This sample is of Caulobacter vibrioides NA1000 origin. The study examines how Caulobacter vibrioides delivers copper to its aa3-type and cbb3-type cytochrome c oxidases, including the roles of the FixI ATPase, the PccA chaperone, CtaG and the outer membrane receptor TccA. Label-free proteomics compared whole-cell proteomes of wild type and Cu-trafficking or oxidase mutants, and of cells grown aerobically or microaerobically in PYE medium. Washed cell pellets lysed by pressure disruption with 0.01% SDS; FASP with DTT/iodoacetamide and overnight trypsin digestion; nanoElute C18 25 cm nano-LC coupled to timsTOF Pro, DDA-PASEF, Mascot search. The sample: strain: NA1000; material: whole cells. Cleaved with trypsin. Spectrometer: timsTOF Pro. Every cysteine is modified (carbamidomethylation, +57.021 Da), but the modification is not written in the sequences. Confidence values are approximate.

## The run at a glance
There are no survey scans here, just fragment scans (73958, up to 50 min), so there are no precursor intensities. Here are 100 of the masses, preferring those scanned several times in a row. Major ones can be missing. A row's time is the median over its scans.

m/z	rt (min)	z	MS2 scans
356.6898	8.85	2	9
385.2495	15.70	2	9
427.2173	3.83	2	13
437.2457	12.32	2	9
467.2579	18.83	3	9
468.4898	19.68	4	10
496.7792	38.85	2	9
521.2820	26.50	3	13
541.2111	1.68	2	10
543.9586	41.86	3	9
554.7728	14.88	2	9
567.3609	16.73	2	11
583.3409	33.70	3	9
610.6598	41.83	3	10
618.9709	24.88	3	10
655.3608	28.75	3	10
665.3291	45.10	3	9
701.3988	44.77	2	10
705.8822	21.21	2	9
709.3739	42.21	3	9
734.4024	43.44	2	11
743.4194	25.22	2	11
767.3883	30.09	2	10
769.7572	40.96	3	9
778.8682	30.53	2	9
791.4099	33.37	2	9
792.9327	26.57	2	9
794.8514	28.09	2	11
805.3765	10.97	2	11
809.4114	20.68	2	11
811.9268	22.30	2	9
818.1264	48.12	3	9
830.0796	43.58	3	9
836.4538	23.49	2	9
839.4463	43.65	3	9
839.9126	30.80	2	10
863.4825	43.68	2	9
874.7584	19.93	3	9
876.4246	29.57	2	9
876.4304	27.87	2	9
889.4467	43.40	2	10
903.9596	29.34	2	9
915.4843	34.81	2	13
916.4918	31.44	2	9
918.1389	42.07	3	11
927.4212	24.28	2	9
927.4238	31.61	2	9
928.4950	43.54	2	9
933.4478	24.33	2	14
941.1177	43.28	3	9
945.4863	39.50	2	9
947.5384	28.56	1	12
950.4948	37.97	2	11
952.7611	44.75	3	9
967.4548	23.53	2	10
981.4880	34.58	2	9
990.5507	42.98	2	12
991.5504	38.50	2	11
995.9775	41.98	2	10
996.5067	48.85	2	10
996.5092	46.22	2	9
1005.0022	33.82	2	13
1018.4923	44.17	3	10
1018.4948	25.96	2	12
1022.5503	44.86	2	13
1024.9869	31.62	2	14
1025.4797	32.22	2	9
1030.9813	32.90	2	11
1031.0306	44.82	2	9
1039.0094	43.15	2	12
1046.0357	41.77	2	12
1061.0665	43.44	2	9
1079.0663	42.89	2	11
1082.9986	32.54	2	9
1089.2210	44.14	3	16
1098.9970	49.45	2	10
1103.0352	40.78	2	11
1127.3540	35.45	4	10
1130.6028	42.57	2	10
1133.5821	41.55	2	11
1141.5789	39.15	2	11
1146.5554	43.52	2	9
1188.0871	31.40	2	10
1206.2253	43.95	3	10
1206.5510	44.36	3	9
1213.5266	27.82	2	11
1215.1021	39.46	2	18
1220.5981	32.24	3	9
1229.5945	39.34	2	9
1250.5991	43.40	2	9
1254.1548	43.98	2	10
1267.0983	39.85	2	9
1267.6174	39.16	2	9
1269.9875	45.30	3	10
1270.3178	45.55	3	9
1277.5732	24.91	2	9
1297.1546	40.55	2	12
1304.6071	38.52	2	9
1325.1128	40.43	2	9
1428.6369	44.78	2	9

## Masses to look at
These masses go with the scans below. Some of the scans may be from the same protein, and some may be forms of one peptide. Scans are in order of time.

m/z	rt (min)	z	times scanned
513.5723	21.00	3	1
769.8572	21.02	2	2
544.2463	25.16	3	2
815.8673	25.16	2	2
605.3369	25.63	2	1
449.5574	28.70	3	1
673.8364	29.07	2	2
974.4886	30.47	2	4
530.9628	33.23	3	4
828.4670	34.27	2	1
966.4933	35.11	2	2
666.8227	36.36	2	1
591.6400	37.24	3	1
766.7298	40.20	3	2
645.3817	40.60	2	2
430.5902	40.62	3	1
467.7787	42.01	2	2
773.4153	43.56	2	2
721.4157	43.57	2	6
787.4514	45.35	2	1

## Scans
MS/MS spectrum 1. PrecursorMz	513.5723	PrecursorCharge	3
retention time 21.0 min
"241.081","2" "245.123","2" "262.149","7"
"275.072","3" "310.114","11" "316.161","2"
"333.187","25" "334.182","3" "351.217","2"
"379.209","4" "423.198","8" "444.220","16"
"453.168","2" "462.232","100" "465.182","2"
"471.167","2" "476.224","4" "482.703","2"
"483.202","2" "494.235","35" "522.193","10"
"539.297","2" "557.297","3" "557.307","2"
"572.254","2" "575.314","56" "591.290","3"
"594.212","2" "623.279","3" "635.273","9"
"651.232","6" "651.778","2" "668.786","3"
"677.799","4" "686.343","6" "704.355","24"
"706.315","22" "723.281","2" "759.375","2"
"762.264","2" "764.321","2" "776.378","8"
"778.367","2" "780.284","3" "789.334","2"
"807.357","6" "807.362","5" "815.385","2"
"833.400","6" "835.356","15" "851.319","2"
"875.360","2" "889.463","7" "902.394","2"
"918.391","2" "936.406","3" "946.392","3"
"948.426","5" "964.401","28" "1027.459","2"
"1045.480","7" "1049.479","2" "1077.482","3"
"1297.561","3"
Possible peptides:
1. AIGHDPDEEIEASR, 0.99
Protein: Sec-independent protein translocase protein TatC (tatC, A0A0H3CB23)
Assigned peaks:
  462.232 y4
  575.314 y5
  494.235 b5
  964.401 b9
  333.187 y3
  704.355 y6
  706.315 b7
  444.220 y4-H2O
  835.356 b8
  310.114 internal GHD
  423.198 internal IGHD
  262.149 y2
  1045.480 y9
  686.343 y6-H2O
  833.400 y7
  948.426 y8
  807.362 a8
  677.799 y12^2
  379.209 b4
  476.224 b5-H2O
  946.392 b9-H2O
  668.786 y12-H2O^2
  1297.561 y11
  591.290 b6
  936.406 a9
  1077.482 b10
  316.161 y3-NH3
  815.385 y7-H2O
  483.202 b9^2 iso1
  557.307 y5-H2O
  482.703 b9^2
  1027.459 y9-H2O
  245.123 y2-NH3

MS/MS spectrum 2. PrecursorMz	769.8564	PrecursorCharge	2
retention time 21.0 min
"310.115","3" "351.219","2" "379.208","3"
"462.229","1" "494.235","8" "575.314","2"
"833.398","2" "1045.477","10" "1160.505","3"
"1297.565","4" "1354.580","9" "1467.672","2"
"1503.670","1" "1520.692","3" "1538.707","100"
Same neutral mass as scan 1, in a different charge state and at about the same time. Recurring here: scan 1's b4, b5, y4, y5, y7, y9 and y11.
Possible peptides:
1. AIGHDPDEEIEASR, 0.99
Protein: Sec-independent protein translocase protein TatC (tatC, A0A0H3CB23)
Assigned peaks:
  1538.707 precursor
  1045.477 y9
  1354.580 y12
  494.235 b5
  1297.565 y11
  1160.505 y10
  310.115 internal GHD
  379.208 b4
  833.398 y7
  1467.672 y13
  575.314 y5
  462.229 y4

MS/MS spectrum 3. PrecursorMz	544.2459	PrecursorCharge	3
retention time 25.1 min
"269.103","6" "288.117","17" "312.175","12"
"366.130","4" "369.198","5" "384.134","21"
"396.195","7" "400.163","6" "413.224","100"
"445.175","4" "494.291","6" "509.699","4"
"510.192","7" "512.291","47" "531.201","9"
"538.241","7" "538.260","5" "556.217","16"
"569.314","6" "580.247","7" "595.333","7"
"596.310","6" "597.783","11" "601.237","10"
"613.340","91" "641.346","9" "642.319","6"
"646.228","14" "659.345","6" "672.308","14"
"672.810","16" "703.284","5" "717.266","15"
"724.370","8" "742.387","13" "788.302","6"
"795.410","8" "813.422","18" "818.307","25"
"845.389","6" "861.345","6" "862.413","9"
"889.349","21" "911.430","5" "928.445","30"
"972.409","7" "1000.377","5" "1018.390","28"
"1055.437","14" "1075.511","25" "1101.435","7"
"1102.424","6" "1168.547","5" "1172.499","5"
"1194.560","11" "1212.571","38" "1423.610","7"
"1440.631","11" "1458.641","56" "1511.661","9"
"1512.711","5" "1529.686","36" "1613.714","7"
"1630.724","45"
Possible peptides:
1. TADMHFDAETVTHR, 0.99
Protein: S-adenosylmethionine-dependent methyltransferase (CCNA_00065, A0A0H3C5V4)
Assigned peaks:
  413.224 y3
  613.340 y5
  1458.641 y12
  512.291 y4
  1630.724 precursor
  1212.571 y10
  1529.686 y13
  928.445 y8
  1018.390 b9
  1075.511 y9
  818.307 b7
  889.349 b8
  384.134 internal DMH
  813.422 y7
  288.117 b3
  672.810 y11^2 iso1
  556.217 b5
  672.308 y11^2
  742.387 y6
  312.175 y2
  1440.631 y12-H2O
  597.783 y10-H2O^2
  1194.560 y10-H2O
  1511.661 y13-H2O
  531.201 internal DMHF
  795.410 y7-H2O
  724.370 y6-H2O
  595.333 y5-H2O
  1101.435 b10-H2O
  538.241 precursor-H2O^3
  396.195 y3-NH3
  400.163 internal HFD
  596.310 y5-NH3
  703.284 b6
  1000.377 b9-H2O
  538.260 y9^2
  509.699 b9^2
  445.175 b8^2

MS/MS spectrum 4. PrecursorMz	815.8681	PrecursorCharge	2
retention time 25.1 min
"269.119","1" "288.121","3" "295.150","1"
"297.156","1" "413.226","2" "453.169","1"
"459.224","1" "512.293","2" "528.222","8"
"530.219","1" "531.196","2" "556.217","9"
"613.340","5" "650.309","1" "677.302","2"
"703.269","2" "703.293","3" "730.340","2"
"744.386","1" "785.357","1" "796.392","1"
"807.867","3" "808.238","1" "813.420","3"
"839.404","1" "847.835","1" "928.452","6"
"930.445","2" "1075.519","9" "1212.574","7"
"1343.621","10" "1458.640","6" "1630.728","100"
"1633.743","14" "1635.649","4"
The same neutral mass as scan 3, in a different charge state and at about the same time. The peaks in common include scan 3's y3, y4, y5, y7, y8, y9, y10 and y12.
Possible peptides:
1. TADMHFDAETVTHR, 0.99
Protein: S-adenosylmethionine-dependent methyltransferase (CCNA_00065, A0A0H3C5V4)
Assigned peaks:
  1630.728 precursor
  1343.621 y11
  556.217 b5
  1075.519 y9
  528.222 a5
  1212.574 y10
  928.452 y8
  1458.640 y12
  613.340 y5
  703.293 b6
  813.420 y7
  288.121 b3
  413.226 y3
  512.293 y4
  295.150 y2-NH3
  796.392 y7-NH3

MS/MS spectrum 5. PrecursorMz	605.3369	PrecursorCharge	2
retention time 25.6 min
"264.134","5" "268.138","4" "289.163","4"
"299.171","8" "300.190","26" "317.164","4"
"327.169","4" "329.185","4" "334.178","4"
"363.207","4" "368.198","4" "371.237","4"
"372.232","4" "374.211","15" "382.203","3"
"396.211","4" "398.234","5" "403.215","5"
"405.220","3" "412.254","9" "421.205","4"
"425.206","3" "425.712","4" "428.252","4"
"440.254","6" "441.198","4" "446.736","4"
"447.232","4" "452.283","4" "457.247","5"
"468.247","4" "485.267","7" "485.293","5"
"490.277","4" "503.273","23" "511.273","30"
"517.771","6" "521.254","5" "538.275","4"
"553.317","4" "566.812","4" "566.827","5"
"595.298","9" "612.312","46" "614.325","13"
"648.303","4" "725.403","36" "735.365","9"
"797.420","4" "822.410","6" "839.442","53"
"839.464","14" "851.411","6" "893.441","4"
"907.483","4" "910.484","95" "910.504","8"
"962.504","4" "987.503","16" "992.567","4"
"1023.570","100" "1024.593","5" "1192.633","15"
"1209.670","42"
Possible peptides:
1. SVIANLTHAQR, 0.99
Protein: LytR/AlgR-family transcriptional regulator (CCNA_00586, A0A0H3C432)
Assigned peaks:
  1023.570 y9
  910.484 y8
  839.442 y7
  612.312 y5
  725.403 y6
  511.273 y4
  300.190 b3
  503.273 y9-H2O^2
  374.211 y3
  595.298 y5-NH3
  412.254 internal IANL
  299.171 internal IAN
  485.267 b5
  822.410 y7-NH3
  398.234 internal VIAN
  893.441 y8-NH3
  907.483 b9
  446.736 y8-H2O^2
  447.232 y8-NH3^2
  553.317 y10-NH3^2
  363.207 y6^2
  468.247 b5-NH3

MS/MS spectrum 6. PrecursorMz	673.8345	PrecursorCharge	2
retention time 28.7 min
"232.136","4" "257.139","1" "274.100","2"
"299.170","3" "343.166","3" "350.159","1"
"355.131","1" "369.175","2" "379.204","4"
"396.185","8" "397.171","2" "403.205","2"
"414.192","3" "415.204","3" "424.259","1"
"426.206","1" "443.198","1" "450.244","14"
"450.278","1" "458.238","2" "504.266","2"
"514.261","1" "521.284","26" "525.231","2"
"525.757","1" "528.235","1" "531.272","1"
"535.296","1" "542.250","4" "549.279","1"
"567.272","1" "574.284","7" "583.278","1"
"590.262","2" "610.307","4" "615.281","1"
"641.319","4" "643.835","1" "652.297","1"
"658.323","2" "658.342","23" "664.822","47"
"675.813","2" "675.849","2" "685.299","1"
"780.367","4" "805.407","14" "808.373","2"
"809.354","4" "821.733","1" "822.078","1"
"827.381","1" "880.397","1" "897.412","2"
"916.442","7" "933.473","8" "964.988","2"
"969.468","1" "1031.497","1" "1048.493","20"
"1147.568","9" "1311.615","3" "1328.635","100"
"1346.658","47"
Possible peptides:
1. QAVDQFHAAFGR, 0.99
Protein: S-adenosylmethionine-dependent methyltransferase (CCNA_00065, A0A0H3C5V4)
Assigned peaks:
  664.822 precursor-H2O^2
  1346.658 precursor
  521.284 y5
  658.342 y6
  1048.493 y9
  805.407 y7
  450.244 y4
  1147.568 y10
  933.473 y8
  396.185 b4-H2O
  916.442 y8-NH3
  574.284 y10^2
  379.204 y3
  232.136 y2
  641.319 y6-NH3
  542.250 b5
  809.354 b7-NH3
  299.170 b3
  414.192 b4
  808.373 b7-H2O
  897.412 b8
  525.231 b5-NH3
  504.266 y5-NH3
  397.171 b4-NH3
  403.205 y7^2
  514.261 a5
  880.397 b8-NH3

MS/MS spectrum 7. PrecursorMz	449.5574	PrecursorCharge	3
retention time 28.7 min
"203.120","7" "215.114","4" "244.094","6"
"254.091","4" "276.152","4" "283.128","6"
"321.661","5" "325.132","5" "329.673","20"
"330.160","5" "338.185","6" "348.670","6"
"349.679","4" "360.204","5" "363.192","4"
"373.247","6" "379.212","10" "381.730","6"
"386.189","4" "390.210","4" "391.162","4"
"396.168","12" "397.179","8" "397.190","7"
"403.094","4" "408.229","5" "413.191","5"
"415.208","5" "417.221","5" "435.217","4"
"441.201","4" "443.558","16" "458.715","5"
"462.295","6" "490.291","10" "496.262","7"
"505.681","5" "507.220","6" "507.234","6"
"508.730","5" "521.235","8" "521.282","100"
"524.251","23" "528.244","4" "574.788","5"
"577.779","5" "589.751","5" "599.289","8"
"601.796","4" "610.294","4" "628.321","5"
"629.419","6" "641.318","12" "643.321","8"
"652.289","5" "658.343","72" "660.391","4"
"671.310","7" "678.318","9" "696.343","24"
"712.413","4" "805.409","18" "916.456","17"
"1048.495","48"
The same neutral mass as scan 6, at another charge and at about the same time. Recurring here: that scan's y3, y5, y6, y7 and y9.
Possible peptides:
1. QAVDQFHAAFGR, 0.90
Protein: S-adenosylmethionine-dependent methyltransferase (CCNA_00065, A0A0H3C5V4)
Assigned peaks:
  521.282 y5
  658.343 y6
  1048.495 y9
  524.251 b5-H2O
  329.673 y6^2
  805.409 y7
  443.558 precursor-H2O^3
  641.318 y6-NH3
  379.212 y3
  671.310 b6-H2O
  244.094 internal DQ
  413.191 internal QFH
  391.162 internal DQF
  215.114 y2-NH3

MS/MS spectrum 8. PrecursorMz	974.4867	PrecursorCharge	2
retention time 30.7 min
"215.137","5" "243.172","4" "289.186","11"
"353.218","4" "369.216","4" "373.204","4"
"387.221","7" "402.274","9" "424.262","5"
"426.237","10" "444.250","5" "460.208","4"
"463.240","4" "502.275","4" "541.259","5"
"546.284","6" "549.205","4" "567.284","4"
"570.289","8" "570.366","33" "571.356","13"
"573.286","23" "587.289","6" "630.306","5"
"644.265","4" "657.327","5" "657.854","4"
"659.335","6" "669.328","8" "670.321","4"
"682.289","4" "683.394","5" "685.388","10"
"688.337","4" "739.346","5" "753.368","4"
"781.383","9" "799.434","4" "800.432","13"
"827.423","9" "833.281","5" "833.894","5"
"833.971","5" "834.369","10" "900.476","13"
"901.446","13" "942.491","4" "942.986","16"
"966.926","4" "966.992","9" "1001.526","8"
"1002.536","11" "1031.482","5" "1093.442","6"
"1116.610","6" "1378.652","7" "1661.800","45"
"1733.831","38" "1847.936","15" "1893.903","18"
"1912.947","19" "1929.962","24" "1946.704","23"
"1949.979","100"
Possible peptides:
1. TLATGEGGM[+15.9949]LTTNDPALAAK, 0.99
Protein: WecE-family cell wall biogenesis enzyme (CCNA_00234, A0A0H3C5G4)
Assigned peaks:
  1733.831 y18
  570.366 y6
  573.286 b6
  900.476 y9
  289.186 y3
  685.388 y7
  426.237 b5-H2O
  834.369 b9
  402.274 y4
  781.383 y16^2
  669.328 b8-H2O
  1001.526 y10
  387.221 b4
  444.250 b5
  215.137 b2
  630.306 b7
  353.218 internal PALA
  369.216 b4-H2O
  799.434 y8
  942.491 precursor-CH4SO^2
  688.337 y14^2

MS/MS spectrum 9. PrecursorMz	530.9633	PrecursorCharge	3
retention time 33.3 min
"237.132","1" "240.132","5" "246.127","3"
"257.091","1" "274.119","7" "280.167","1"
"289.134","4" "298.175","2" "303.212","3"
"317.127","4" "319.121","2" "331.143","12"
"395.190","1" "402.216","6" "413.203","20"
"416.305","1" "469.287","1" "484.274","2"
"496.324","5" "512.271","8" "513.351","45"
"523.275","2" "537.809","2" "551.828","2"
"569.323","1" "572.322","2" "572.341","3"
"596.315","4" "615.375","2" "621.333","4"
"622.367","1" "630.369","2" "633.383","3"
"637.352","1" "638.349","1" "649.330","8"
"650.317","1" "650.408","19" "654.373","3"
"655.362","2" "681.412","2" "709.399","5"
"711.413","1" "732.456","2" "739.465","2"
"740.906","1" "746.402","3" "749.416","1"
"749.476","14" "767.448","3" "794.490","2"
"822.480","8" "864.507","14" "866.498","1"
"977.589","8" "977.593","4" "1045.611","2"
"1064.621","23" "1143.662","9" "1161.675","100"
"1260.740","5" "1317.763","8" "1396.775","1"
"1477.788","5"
Possible peptides:
1. LCGVPSLDVHPLKR, 0.99
Protein: Adenine deaminase (CCNA_03284, B8H3Z4)
Assigned peaks:
  1161.675 y10
  513.351 y4
  1064.621 y9
  413.203 internal PSLD
  650.408 y5
  864.507 y7
  749.476 y6
  331.143 b3
  1143.662 y10-H2O
  1317.763 y12
  977.589 y8
  512.271 internal PSLDV
  649.330 internal PSLDVH
  274.119 b2
  1477.788 y13
  496.324 y4-NH3
  1260.740 y11
  317.127 internal CGV
  572.341 y10-H2O^2
  303.212 y2
  246.127 a2
  633.383 y5-NH3
  732.456 y6-NH3
  298.175 internal PSL
  622.367 y11-NH3^2
  280.167 internal PSL-H2O

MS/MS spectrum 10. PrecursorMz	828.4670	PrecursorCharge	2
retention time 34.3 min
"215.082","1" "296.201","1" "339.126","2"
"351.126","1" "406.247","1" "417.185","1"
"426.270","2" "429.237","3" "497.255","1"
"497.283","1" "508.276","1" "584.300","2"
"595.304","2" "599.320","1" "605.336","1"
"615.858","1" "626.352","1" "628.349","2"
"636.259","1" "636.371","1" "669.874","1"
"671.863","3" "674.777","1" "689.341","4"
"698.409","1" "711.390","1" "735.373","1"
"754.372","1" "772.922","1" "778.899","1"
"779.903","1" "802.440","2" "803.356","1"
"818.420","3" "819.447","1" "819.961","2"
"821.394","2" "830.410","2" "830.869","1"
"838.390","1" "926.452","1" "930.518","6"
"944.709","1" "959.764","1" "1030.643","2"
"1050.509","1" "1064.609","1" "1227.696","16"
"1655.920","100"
Possible peptides:
1. LSIDPTVKLPADSTAK, 0.90
Protein: Organic solvent resistance transport system Ttg2C protein (CCNA_03808, A0A0H3CE51)
Assigned peaks:
  1655.920 precursor
  1227.696 y12
  930.518 y9
  689.341 y7
  671.863 y13^2
  429.237 b4
  819.961 precursor-NH3^2
  802.440 y8
  426.270 internal PTVK
  296.201 b3-H2O
  711.390 b14-NH3^2
  508.276 b5-H2O
  605.336 y12-H2O^2
  819.447 precursor-H2O^2

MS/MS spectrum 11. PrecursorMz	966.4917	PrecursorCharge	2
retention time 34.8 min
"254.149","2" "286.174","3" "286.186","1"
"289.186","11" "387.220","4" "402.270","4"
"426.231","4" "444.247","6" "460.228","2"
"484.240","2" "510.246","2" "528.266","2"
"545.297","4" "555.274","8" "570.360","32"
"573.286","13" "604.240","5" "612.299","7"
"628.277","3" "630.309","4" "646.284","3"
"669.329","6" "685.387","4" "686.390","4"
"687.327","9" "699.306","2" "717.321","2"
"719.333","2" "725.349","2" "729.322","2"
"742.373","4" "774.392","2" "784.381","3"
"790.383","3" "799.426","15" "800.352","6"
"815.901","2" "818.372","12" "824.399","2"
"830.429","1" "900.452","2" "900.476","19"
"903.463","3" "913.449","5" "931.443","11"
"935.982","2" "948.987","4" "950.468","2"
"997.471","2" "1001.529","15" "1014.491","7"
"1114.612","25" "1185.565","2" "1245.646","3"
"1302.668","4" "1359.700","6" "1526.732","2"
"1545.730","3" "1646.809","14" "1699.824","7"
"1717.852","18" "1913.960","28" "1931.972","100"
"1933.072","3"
Compared with scan 8, this peptide measures about 15.99 Da lighter. The peaks in common include that scan's b7, y3, y4, y6, y7, y8, y9 and y10. Moved by the same mass: that scan's b9 to 818.372, y18 to 1717.852.
Possible peptides:
1. TLATGEGGMLTTNDPALAAK, 0.99
Protein: WecE-family cell wall biogenesis enzyme (CCNA_00234, A0A0H3C5G4)
Assigned peaks:
  1931.972 precursor
  570.360 y6
  1114.612 y11
  900.476 y9
  1717.852 y18
  1001.529 y10
  799.426 y8
  1646.809 y17
  573.286 b6
  818.372 b9
  289.186 y3
  931.443 b10
  687.327 b8
  555.274 b6-H2O
  612.299 b7-H2O
  1014.491 b11-H2O
  1699.824 y18-H2O
  1359.700 y14
  800.352 b9-H2O
  444.247 b5
  669.329 b8-H2O
  913.449 b10-H2O
  387.220 b4
  402.270 y4
  426.231 b5-H2O
  630.309 b7
  685.387 y7
  1302.668 y13
  1245.646 y12
  903.463 a10
  1545.730 y16
  286.174 b3

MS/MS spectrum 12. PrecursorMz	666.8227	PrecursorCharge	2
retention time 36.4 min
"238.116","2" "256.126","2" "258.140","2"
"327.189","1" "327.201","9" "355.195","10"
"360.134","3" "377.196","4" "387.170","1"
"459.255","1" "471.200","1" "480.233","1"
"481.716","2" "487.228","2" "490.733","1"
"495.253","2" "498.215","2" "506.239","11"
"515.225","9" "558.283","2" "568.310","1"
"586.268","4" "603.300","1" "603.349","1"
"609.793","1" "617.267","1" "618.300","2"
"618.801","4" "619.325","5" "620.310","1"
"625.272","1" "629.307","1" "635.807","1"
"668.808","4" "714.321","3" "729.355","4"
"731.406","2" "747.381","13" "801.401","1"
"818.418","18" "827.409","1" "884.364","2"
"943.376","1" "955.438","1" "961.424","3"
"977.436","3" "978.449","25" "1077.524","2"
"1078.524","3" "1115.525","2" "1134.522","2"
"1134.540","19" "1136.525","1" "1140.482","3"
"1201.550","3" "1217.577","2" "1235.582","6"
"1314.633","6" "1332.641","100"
Possible peptides:
1. PTGVCAQIEMAR, 0.99
Protein: Aldo-keto reductase family protein (CCNA_02590, A0A0H3C9H2)
Assigned peaks:
  1332.641 precursor
  978.449 y8
  1134.540 y10
  818.418 y7
  747.381 y6
  506.239 y4
  355.195 b4
  327.201 a4
  515.225 b5
  1235.582 y11
  619.325 y5
  586.268 b6
  377.196 y3
  360.134 internal CAQ
  961.424 y8-NH3
  1078.524 y9 iso1
  714.321 b7
  256.126 b3
  618.300 y11^2
  238.116 b3-H2O
  1077.524 y9
  1217.577 y11-H2O
  827.409 b8
  609.793 y11-NH3^2
  801.401 y7-NH3

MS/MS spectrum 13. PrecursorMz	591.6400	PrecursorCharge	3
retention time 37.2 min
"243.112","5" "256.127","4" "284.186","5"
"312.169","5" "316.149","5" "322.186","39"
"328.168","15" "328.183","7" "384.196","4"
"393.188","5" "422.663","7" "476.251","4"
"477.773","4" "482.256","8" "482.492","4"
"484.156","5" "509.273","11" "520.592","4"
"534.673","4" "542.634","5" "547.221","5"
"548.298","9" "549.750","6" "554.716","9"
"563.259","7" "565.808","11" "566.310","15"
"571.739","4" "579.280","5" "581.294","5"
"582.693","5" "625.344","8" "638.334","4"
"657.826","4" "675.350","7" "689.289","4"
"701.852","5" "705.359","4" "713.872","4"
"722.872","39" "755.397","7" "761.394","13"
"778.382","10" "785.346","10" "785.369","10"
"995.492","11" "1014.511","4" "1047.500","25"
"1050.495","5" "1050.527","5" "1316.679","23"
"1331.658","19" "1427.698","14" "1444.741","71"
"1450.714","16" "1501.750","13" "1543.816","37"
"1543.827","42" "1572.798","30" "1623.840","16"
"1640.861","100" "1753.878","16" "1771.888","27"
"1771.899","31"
Possible peptides:
1. MPVQWVNRPNLDFR with an M+1 precursor, 0.90
Protein: Multifunctional fusion protein (cysC, A0A0H3C9Q7)
Assigned peaks:
  1640.861 y13
  1444.741 y11
  722.872 y11^2
  322.186 y2
  1543.816 y12
  1771.899 precursor
  1316.679 y10
  1623.840 y13-NH3
  1450.714 b12
  328.168 b3
  566.310 y9^2 iso1
  1427.698 y11-NH3
  761.394 y6
  565.808 y9^2
  482.256 y11^3
  713.872 y11-H2O^2
  1014.511 y8-NH3

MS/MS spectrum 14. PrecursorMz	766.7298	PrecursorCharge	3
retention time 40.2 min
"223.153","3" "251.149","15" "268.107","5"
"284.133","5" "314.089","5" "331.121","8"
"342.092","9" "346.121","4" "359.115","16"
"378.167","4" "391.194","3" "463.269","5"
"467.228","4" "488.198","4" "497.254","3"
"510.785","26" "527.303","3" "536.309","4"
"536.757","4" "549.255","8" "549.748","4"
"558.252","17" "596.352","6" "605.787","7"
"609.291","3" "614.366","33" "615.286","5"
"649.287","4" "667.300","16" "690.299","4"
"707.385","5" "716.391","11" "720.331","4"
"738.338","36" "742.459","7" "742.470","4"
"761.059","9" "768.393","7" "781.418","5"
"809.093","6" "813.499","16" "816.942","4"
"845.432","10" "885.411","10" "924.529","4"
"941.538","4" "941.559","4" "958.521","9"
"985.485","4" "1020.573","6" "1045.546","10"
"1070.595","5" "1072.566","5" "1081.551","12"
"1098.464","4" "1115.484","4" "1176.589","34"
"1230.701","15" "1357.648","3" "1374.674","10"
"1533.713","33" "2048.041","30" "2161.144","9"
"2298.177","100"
Possible peptides:
1. HLSEEAAFETLEQAKPWLAK, 0.99
Protein: Adenine deaminase (CCNA_03284, B8H3Z4)
Assigned peaks:
  2298.177 precursor
  738.338 b7
  614.366 y5
  2048.041 y18
  558.252 b10^2
  813.499 y7
  667.300 b6
  251.149 b2
  885.411 b8
  761.059 precursor-NH3^3
  2161.144 y19
  549.255 b10-H2O^2
  742.459 y6
  605.787 b11-H2O^2
  1072.566 y19-NH3^2
  1070.595 y9
  707.385 y12^2
  346.121 internal SEE
  924.529 y8-NH3
  467.228 b4
  378.167 internal FET
  941.559 y8
  649.287 b6-H2O
  1115.484 b10
  720.331 b7-H2O
  1357.648 b12
  223.153 a2

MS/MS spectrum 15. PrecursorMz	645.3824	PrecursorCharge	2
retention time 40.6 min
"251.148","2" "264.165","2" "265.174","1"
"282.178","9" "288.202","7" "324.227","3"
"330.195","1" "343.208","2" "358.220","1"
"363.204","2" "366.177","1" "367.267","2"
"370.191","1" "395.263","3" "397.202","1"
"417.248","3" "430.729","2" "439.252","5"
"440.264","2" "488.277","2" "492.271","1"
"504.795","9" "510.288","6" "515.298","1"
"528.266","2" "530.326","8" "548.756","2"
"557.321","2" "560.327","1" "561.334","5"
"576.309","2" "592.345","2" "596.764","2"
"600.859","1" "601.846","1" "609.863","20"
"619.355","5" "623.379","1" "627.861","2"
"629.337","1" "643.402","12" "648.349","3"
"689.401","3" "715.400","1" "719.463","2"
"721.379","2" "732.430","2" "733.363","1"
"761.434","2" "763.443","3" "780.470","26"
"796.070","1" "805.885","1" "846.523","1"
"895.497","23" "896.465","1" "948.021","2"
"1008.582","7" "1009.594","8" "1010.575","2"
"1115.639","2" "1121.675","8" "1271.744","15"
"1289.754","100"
Possible peptides:
1. APLLDHLIELR, 0.99
Protein: Sec-independent protein translocase protein TatC (tatC, A0A0H3CB23)
Assigned peaks:
  1289.754 precursor
  780.470 y6
  895.497 y7
  609.863 y10^2
  643.402 y5
  504.795 y8^2
  282.178 b3
  1121.675 y9
  530.326 y4
  288.202 y2
  1008.582 y8
  510.288 b5
  561.334 y9^2
  439.252 y7-H2O^2
  395.263 b4
  417.248 y3
  763.443 y6-NH3
  324.227 internal PLL
  1115.639 b10
  367.267 a4
  576.309 internal PLLDH
  251.148 internal HL
  600.859 y10-H2O^2
  366.177 internal LDH
  629.337 b6-H2O

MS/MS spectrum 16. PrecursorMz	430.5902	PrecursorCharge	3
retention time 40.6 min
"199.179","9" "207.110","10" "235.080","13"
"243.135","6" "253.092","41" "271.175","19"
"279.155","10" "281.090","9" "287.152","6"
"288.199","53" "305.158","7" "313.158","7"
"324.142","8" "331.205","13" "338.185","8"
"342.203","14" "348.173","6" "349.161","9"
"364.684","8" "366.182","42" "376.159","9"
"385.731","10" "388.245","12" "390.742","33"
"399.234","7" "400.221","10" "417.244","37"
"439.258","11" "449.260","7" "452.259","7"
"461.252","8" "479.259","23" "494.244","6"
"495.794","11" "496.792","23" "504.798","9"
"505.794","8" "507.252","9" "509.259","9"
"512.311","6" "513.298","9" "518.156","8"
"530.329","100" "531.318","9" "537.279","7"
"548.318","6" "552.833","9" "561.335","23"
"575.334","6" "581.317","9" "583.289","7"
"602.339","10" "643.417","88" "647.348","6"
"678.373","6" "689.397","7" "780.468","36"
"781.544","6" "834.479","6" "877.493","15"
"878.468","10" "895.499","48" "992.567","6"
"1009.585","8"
Same neutral mass as scan 15, in a different charge state and at about the same time. Shared peaks include scan 15's y2, y3, y4, y5, y6, y7, y8^2 and y9^2.
Possible peptides:
1. APLLDHLIELR, 0.99
Protein: Sec-independent protein translocase protein TatC (tatC, A0A0H3CB23)
Assigned peaks:
  530.329 y4
  643.417 y5
  288.199 y2
  895.499 y7
  253.092 internal DH
  417.244 y3
  780.468 y6
  390.742 y6^2
  479.259 internal LLDH
  561.335 y9^2
  271.175 y2-NH3
  877.493 y7-H2O
  342.203 internal LLD
  495.794 y8-H2O^2
  400.221 y3-NH3
  878.468 y7-NH3
  504.798 y8^2
  513.298 y4-NH3
  552.833 y9-NH3^2
  689.397 internal PLLDHL
  399.234 y3-H2O
  512.311 y4-H2O
  647.348 b6
  243.135 internal IE

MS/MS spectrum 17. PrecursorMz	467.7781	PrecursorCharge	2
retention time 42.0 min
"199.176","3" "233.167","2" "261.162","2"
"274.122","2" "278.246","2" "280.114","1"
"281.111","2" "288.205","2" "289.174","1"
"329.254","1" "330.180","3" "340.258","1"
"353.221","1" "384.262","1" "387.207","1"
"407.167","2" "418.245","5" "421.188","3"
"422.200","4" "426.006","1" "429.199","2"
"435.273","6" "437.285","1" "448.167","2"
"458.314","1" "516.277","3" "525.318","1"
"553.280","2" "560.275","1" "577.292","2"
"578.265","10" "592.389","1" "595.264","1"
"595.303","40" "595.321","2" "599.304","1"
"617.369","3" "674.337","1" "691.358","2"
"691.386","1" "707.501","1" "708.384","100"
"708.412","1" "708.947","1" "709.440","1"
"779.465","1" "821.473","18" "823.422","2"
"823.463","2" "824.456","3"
Possible peptides:
1. LILCFLR, 0.99
Protein: Adenine deaminase (CCNA_03284, B8H3Z4)
Assigned peaks:
  708.384 y5
  595.303 y4
  821.473 y6
  435.273 y3
  418.245 y3-NH3
  421.188 internal LCF
  233.167 internal FL-CO
  261.162 internal FL
  274.122 internal LC
  577.292 y4-H2O
  691.358 y5-NH3
  288.205 y2
  340.258 b3
  387.207 internal ILC

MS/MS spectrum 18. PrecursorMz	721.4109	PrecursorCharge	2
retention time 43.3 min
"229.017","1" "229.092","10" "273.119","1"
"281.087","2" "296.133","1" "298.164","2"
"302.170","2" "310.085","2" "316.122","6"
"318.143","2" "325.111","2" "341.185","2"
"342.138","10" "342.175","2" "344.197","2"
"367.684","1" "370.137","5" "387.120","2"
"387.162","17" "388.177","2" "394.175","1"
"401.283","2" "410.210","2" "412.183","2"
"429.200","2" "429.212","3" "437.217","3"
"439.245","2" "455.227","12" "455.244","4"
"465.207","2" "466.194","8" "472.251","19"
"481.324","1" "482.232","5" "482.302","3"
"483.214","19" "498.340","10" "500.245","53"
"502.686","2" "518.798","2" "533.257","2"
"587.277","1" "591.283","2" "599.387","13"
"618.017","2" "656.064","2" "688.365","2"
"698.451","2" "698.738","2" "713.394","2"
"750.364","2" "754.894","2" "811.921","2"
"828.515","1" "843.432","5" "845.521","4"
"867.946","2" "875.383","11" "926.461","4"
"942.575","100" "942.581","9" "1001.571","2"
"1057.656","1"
Possible peptides:
1. ASNNIPFVTPLLR, 0.99
Protein: S-adenosylmethionine-dependent methyltransferase (CCNA_00065, A0A0H3C5V4)
Assigned peaks:
  942.575 y8
  500.245 b5
  472.251 a5
  483.214 b5-NH3
  387.162 b4
  599.387 y5
  498.340 y4
  229.092 internal NN
  316.122 internal SNN
  370.137 b4-NH3
  482.232 b5-H2O
  843.432 b8
  845.521 y7
  926.461 b9-H2O
  344.197 internal PFV
  698.451 y6
  342.175 internal NNI
  401.283 y3
  273.119 b3

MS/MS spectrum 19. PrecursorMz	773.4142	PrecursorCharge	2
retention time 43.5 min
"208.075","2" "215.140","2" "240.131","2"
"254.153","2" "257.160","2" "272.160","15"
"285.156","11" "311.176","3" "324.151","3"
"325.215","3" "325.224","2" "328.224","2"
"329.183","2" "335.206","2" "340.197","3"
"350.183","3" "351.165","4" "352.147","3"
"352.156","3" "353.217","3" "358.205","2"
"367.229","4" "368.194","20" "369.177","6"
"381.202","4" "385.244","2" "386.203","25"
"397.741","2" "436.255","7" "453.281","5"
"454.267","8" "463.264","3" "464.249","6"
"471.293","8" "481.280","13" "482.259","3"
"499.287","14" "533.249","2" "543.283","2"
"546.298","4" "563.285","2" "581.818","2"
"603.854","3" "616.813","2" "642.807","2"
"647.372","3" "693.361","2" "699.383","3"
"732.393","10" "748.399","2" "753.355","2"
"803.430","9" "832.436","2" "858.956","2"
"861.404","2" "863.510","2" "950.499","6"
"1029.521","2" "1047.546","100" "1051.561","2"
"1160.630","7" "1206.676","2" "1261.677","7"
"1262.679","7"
Possible peptides:
1. NGITLPFASVEEIR, 0.99
Protein: Adenine deaminase (CCNA_03284, B8H3Z4)
Assigned peaks:
  1047.546 y9
  386.203 b4
  368.194 b4-H2O
  272.160 internal GIT
  499.287 b5
  481.280 b5-H2O
  285.156 b3
  732.393 y6
  803.430 y7
  471.293 a5
  1262.679 y11 iso1
  1160.630 y10
  1261.677 y11
  369.177 b4-NH3
  950.499 y8
  546.298 y4
  482.259 b5-NH3
  385.244 internal GITL
  215.140 internal IT
  328.224 internal ITL
  257.160 a3

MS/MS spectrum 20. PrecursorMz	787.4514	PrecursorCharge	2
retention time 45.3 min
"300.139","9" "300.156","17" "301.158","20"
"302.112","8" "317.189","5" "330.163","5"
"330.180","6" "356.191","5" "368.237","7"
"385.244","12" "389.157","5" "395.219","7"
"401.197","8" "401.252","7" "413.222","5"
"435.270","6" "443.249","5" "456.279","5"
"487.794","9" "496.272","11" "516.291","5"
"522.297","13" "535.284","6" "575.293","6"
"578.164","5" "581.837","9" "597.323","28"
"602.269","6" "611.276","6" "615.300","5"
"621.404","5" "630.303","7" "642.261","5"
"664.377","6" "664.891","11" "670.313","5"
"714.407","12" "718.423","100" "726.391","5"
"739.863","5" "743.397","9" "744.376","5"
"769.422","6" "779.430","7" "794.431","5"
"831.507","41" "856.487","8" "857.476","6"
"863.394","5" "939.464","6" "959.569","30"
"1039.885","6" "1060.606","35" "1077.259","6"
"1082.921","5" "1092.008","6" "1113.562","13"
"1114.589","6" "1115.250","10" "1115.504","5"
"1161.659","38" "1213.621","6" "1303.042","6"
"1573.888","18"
Possible peptides:
1. LDALTTQLPVSFLR, 0.99
Protein: LytR/AlgR-family transcriptional regulator (CCNA_00586, A0A0H3C432)
Assigned peaks:
  718.423 y6
  831.507 y7
  1161.659 y10
  1060.606 y9
  959.569 y8
  597.323 b6-H2O
  1573.888 precursor
  300.156 b3
  522.297 y4
  664.891 y12-NH3^2
  496.272 b5-H2O
  743.397 b7
  856.487 b8
  435.270 y3

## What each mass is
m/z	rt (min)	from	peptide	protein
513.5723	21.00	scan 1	AIGHDPDEEIEASR	tatC
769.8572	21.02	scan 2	AIGHDPDEEIEASR	tatC
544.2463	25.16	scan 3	TADMHFDAETVTHR	S-adenosylmethionine-dependent methyltransferase (A0A0H3C5V4)
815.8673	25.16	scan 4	TADMHFDAETVTHR	S-adenosylmethionine-dependent methyltransferase (A0A0H3C5V4)
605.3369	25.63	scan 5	SVIANLTHAQR	LytR/AlgR-family transcriptional regulator (A0A0H3C432)
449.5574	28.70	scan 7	QAVDQFHAAFGR	S-adenosylmethionine-dependent methyltransferase (A0A0H3C5V4)
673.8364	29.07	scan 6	QAVDQFHAAFGR	S-adenosylmethionine-dependent methyltransferase (A0A0H3C5V4)
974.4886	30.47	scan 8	TLATGEGGM[+15.9949]LTTNDPALAAK	WecE-family cell wall biogenesis enzyme (A0A0H3C5G4)
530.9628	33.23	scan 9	LCGVPSLDVHPLKR	CCNA_03284
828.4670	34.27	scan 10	LSIDPTVKLPADSTAK	Organic solvent resistance transport system Ttg2C protein (A0A0H3CE51)
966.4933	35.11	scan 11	TLATGEGGMLTTNDPALAAK	WecE-family cell wall biogenesis enzyme (A0A0H3C5G4)
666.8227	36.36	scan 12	PTGVCAQIEMAR	Aldo-keto reductase family protein (A0A0H3C9H2)
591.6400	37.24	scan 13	MPVQWVNRPNLDFR with an M+1 precursor	cysC
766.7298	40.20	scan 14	HLSEEAAFETLEQAKPWLAK	CCNA_03284
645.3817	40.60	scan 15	APLLDHLIELR	tatC
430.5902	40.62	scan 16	APLLDHLIELR	tatC
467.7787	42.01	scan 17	LILCFLR	CCNA_03284
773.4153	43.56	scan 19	NGITLPFASVEEIR	CCNA_03284
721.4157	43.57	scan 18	ASNNIPFVTPLLR	S-adenosylmethionine-dependent methyltransferase (A0A0H3C5V4)
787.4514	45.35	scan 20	LDALTTQLPVSFLR	LytR/AlgR-family transcriptional regulator (A0A0H3C432)

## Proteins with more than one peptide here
- Scans 1, 2, 15 and 16: 2 peptides of Sec-independent protein translocase protein TatC (tatC, A0A0H3CB23). These scans cover residues 4-28 of its 300 residues.
- Scans 3, 4, 6, 7 and 18: 3 peptides of S-adenosylmethionine-dependent methyltransferase (CCNA_00065, A0A0H3C5V4). These scans cover residues 2-15, 68-80 and 225-236 of its 257 residues.
- Scans 5 and 20: 2 peptides of LytR/AlgR-family transcriptional regulator (CCNA_00586, A0A0H3C432). These scans cover residues 371-384 and 388-398 of its 443 residues.
- Scans 9, 14, 17 and 19: 4 peptides of Adenine deaminase (CCNA_03284, B8H3Z4). These scans cover residues 43-56, 143-169 and 259-272 of its 344 residues.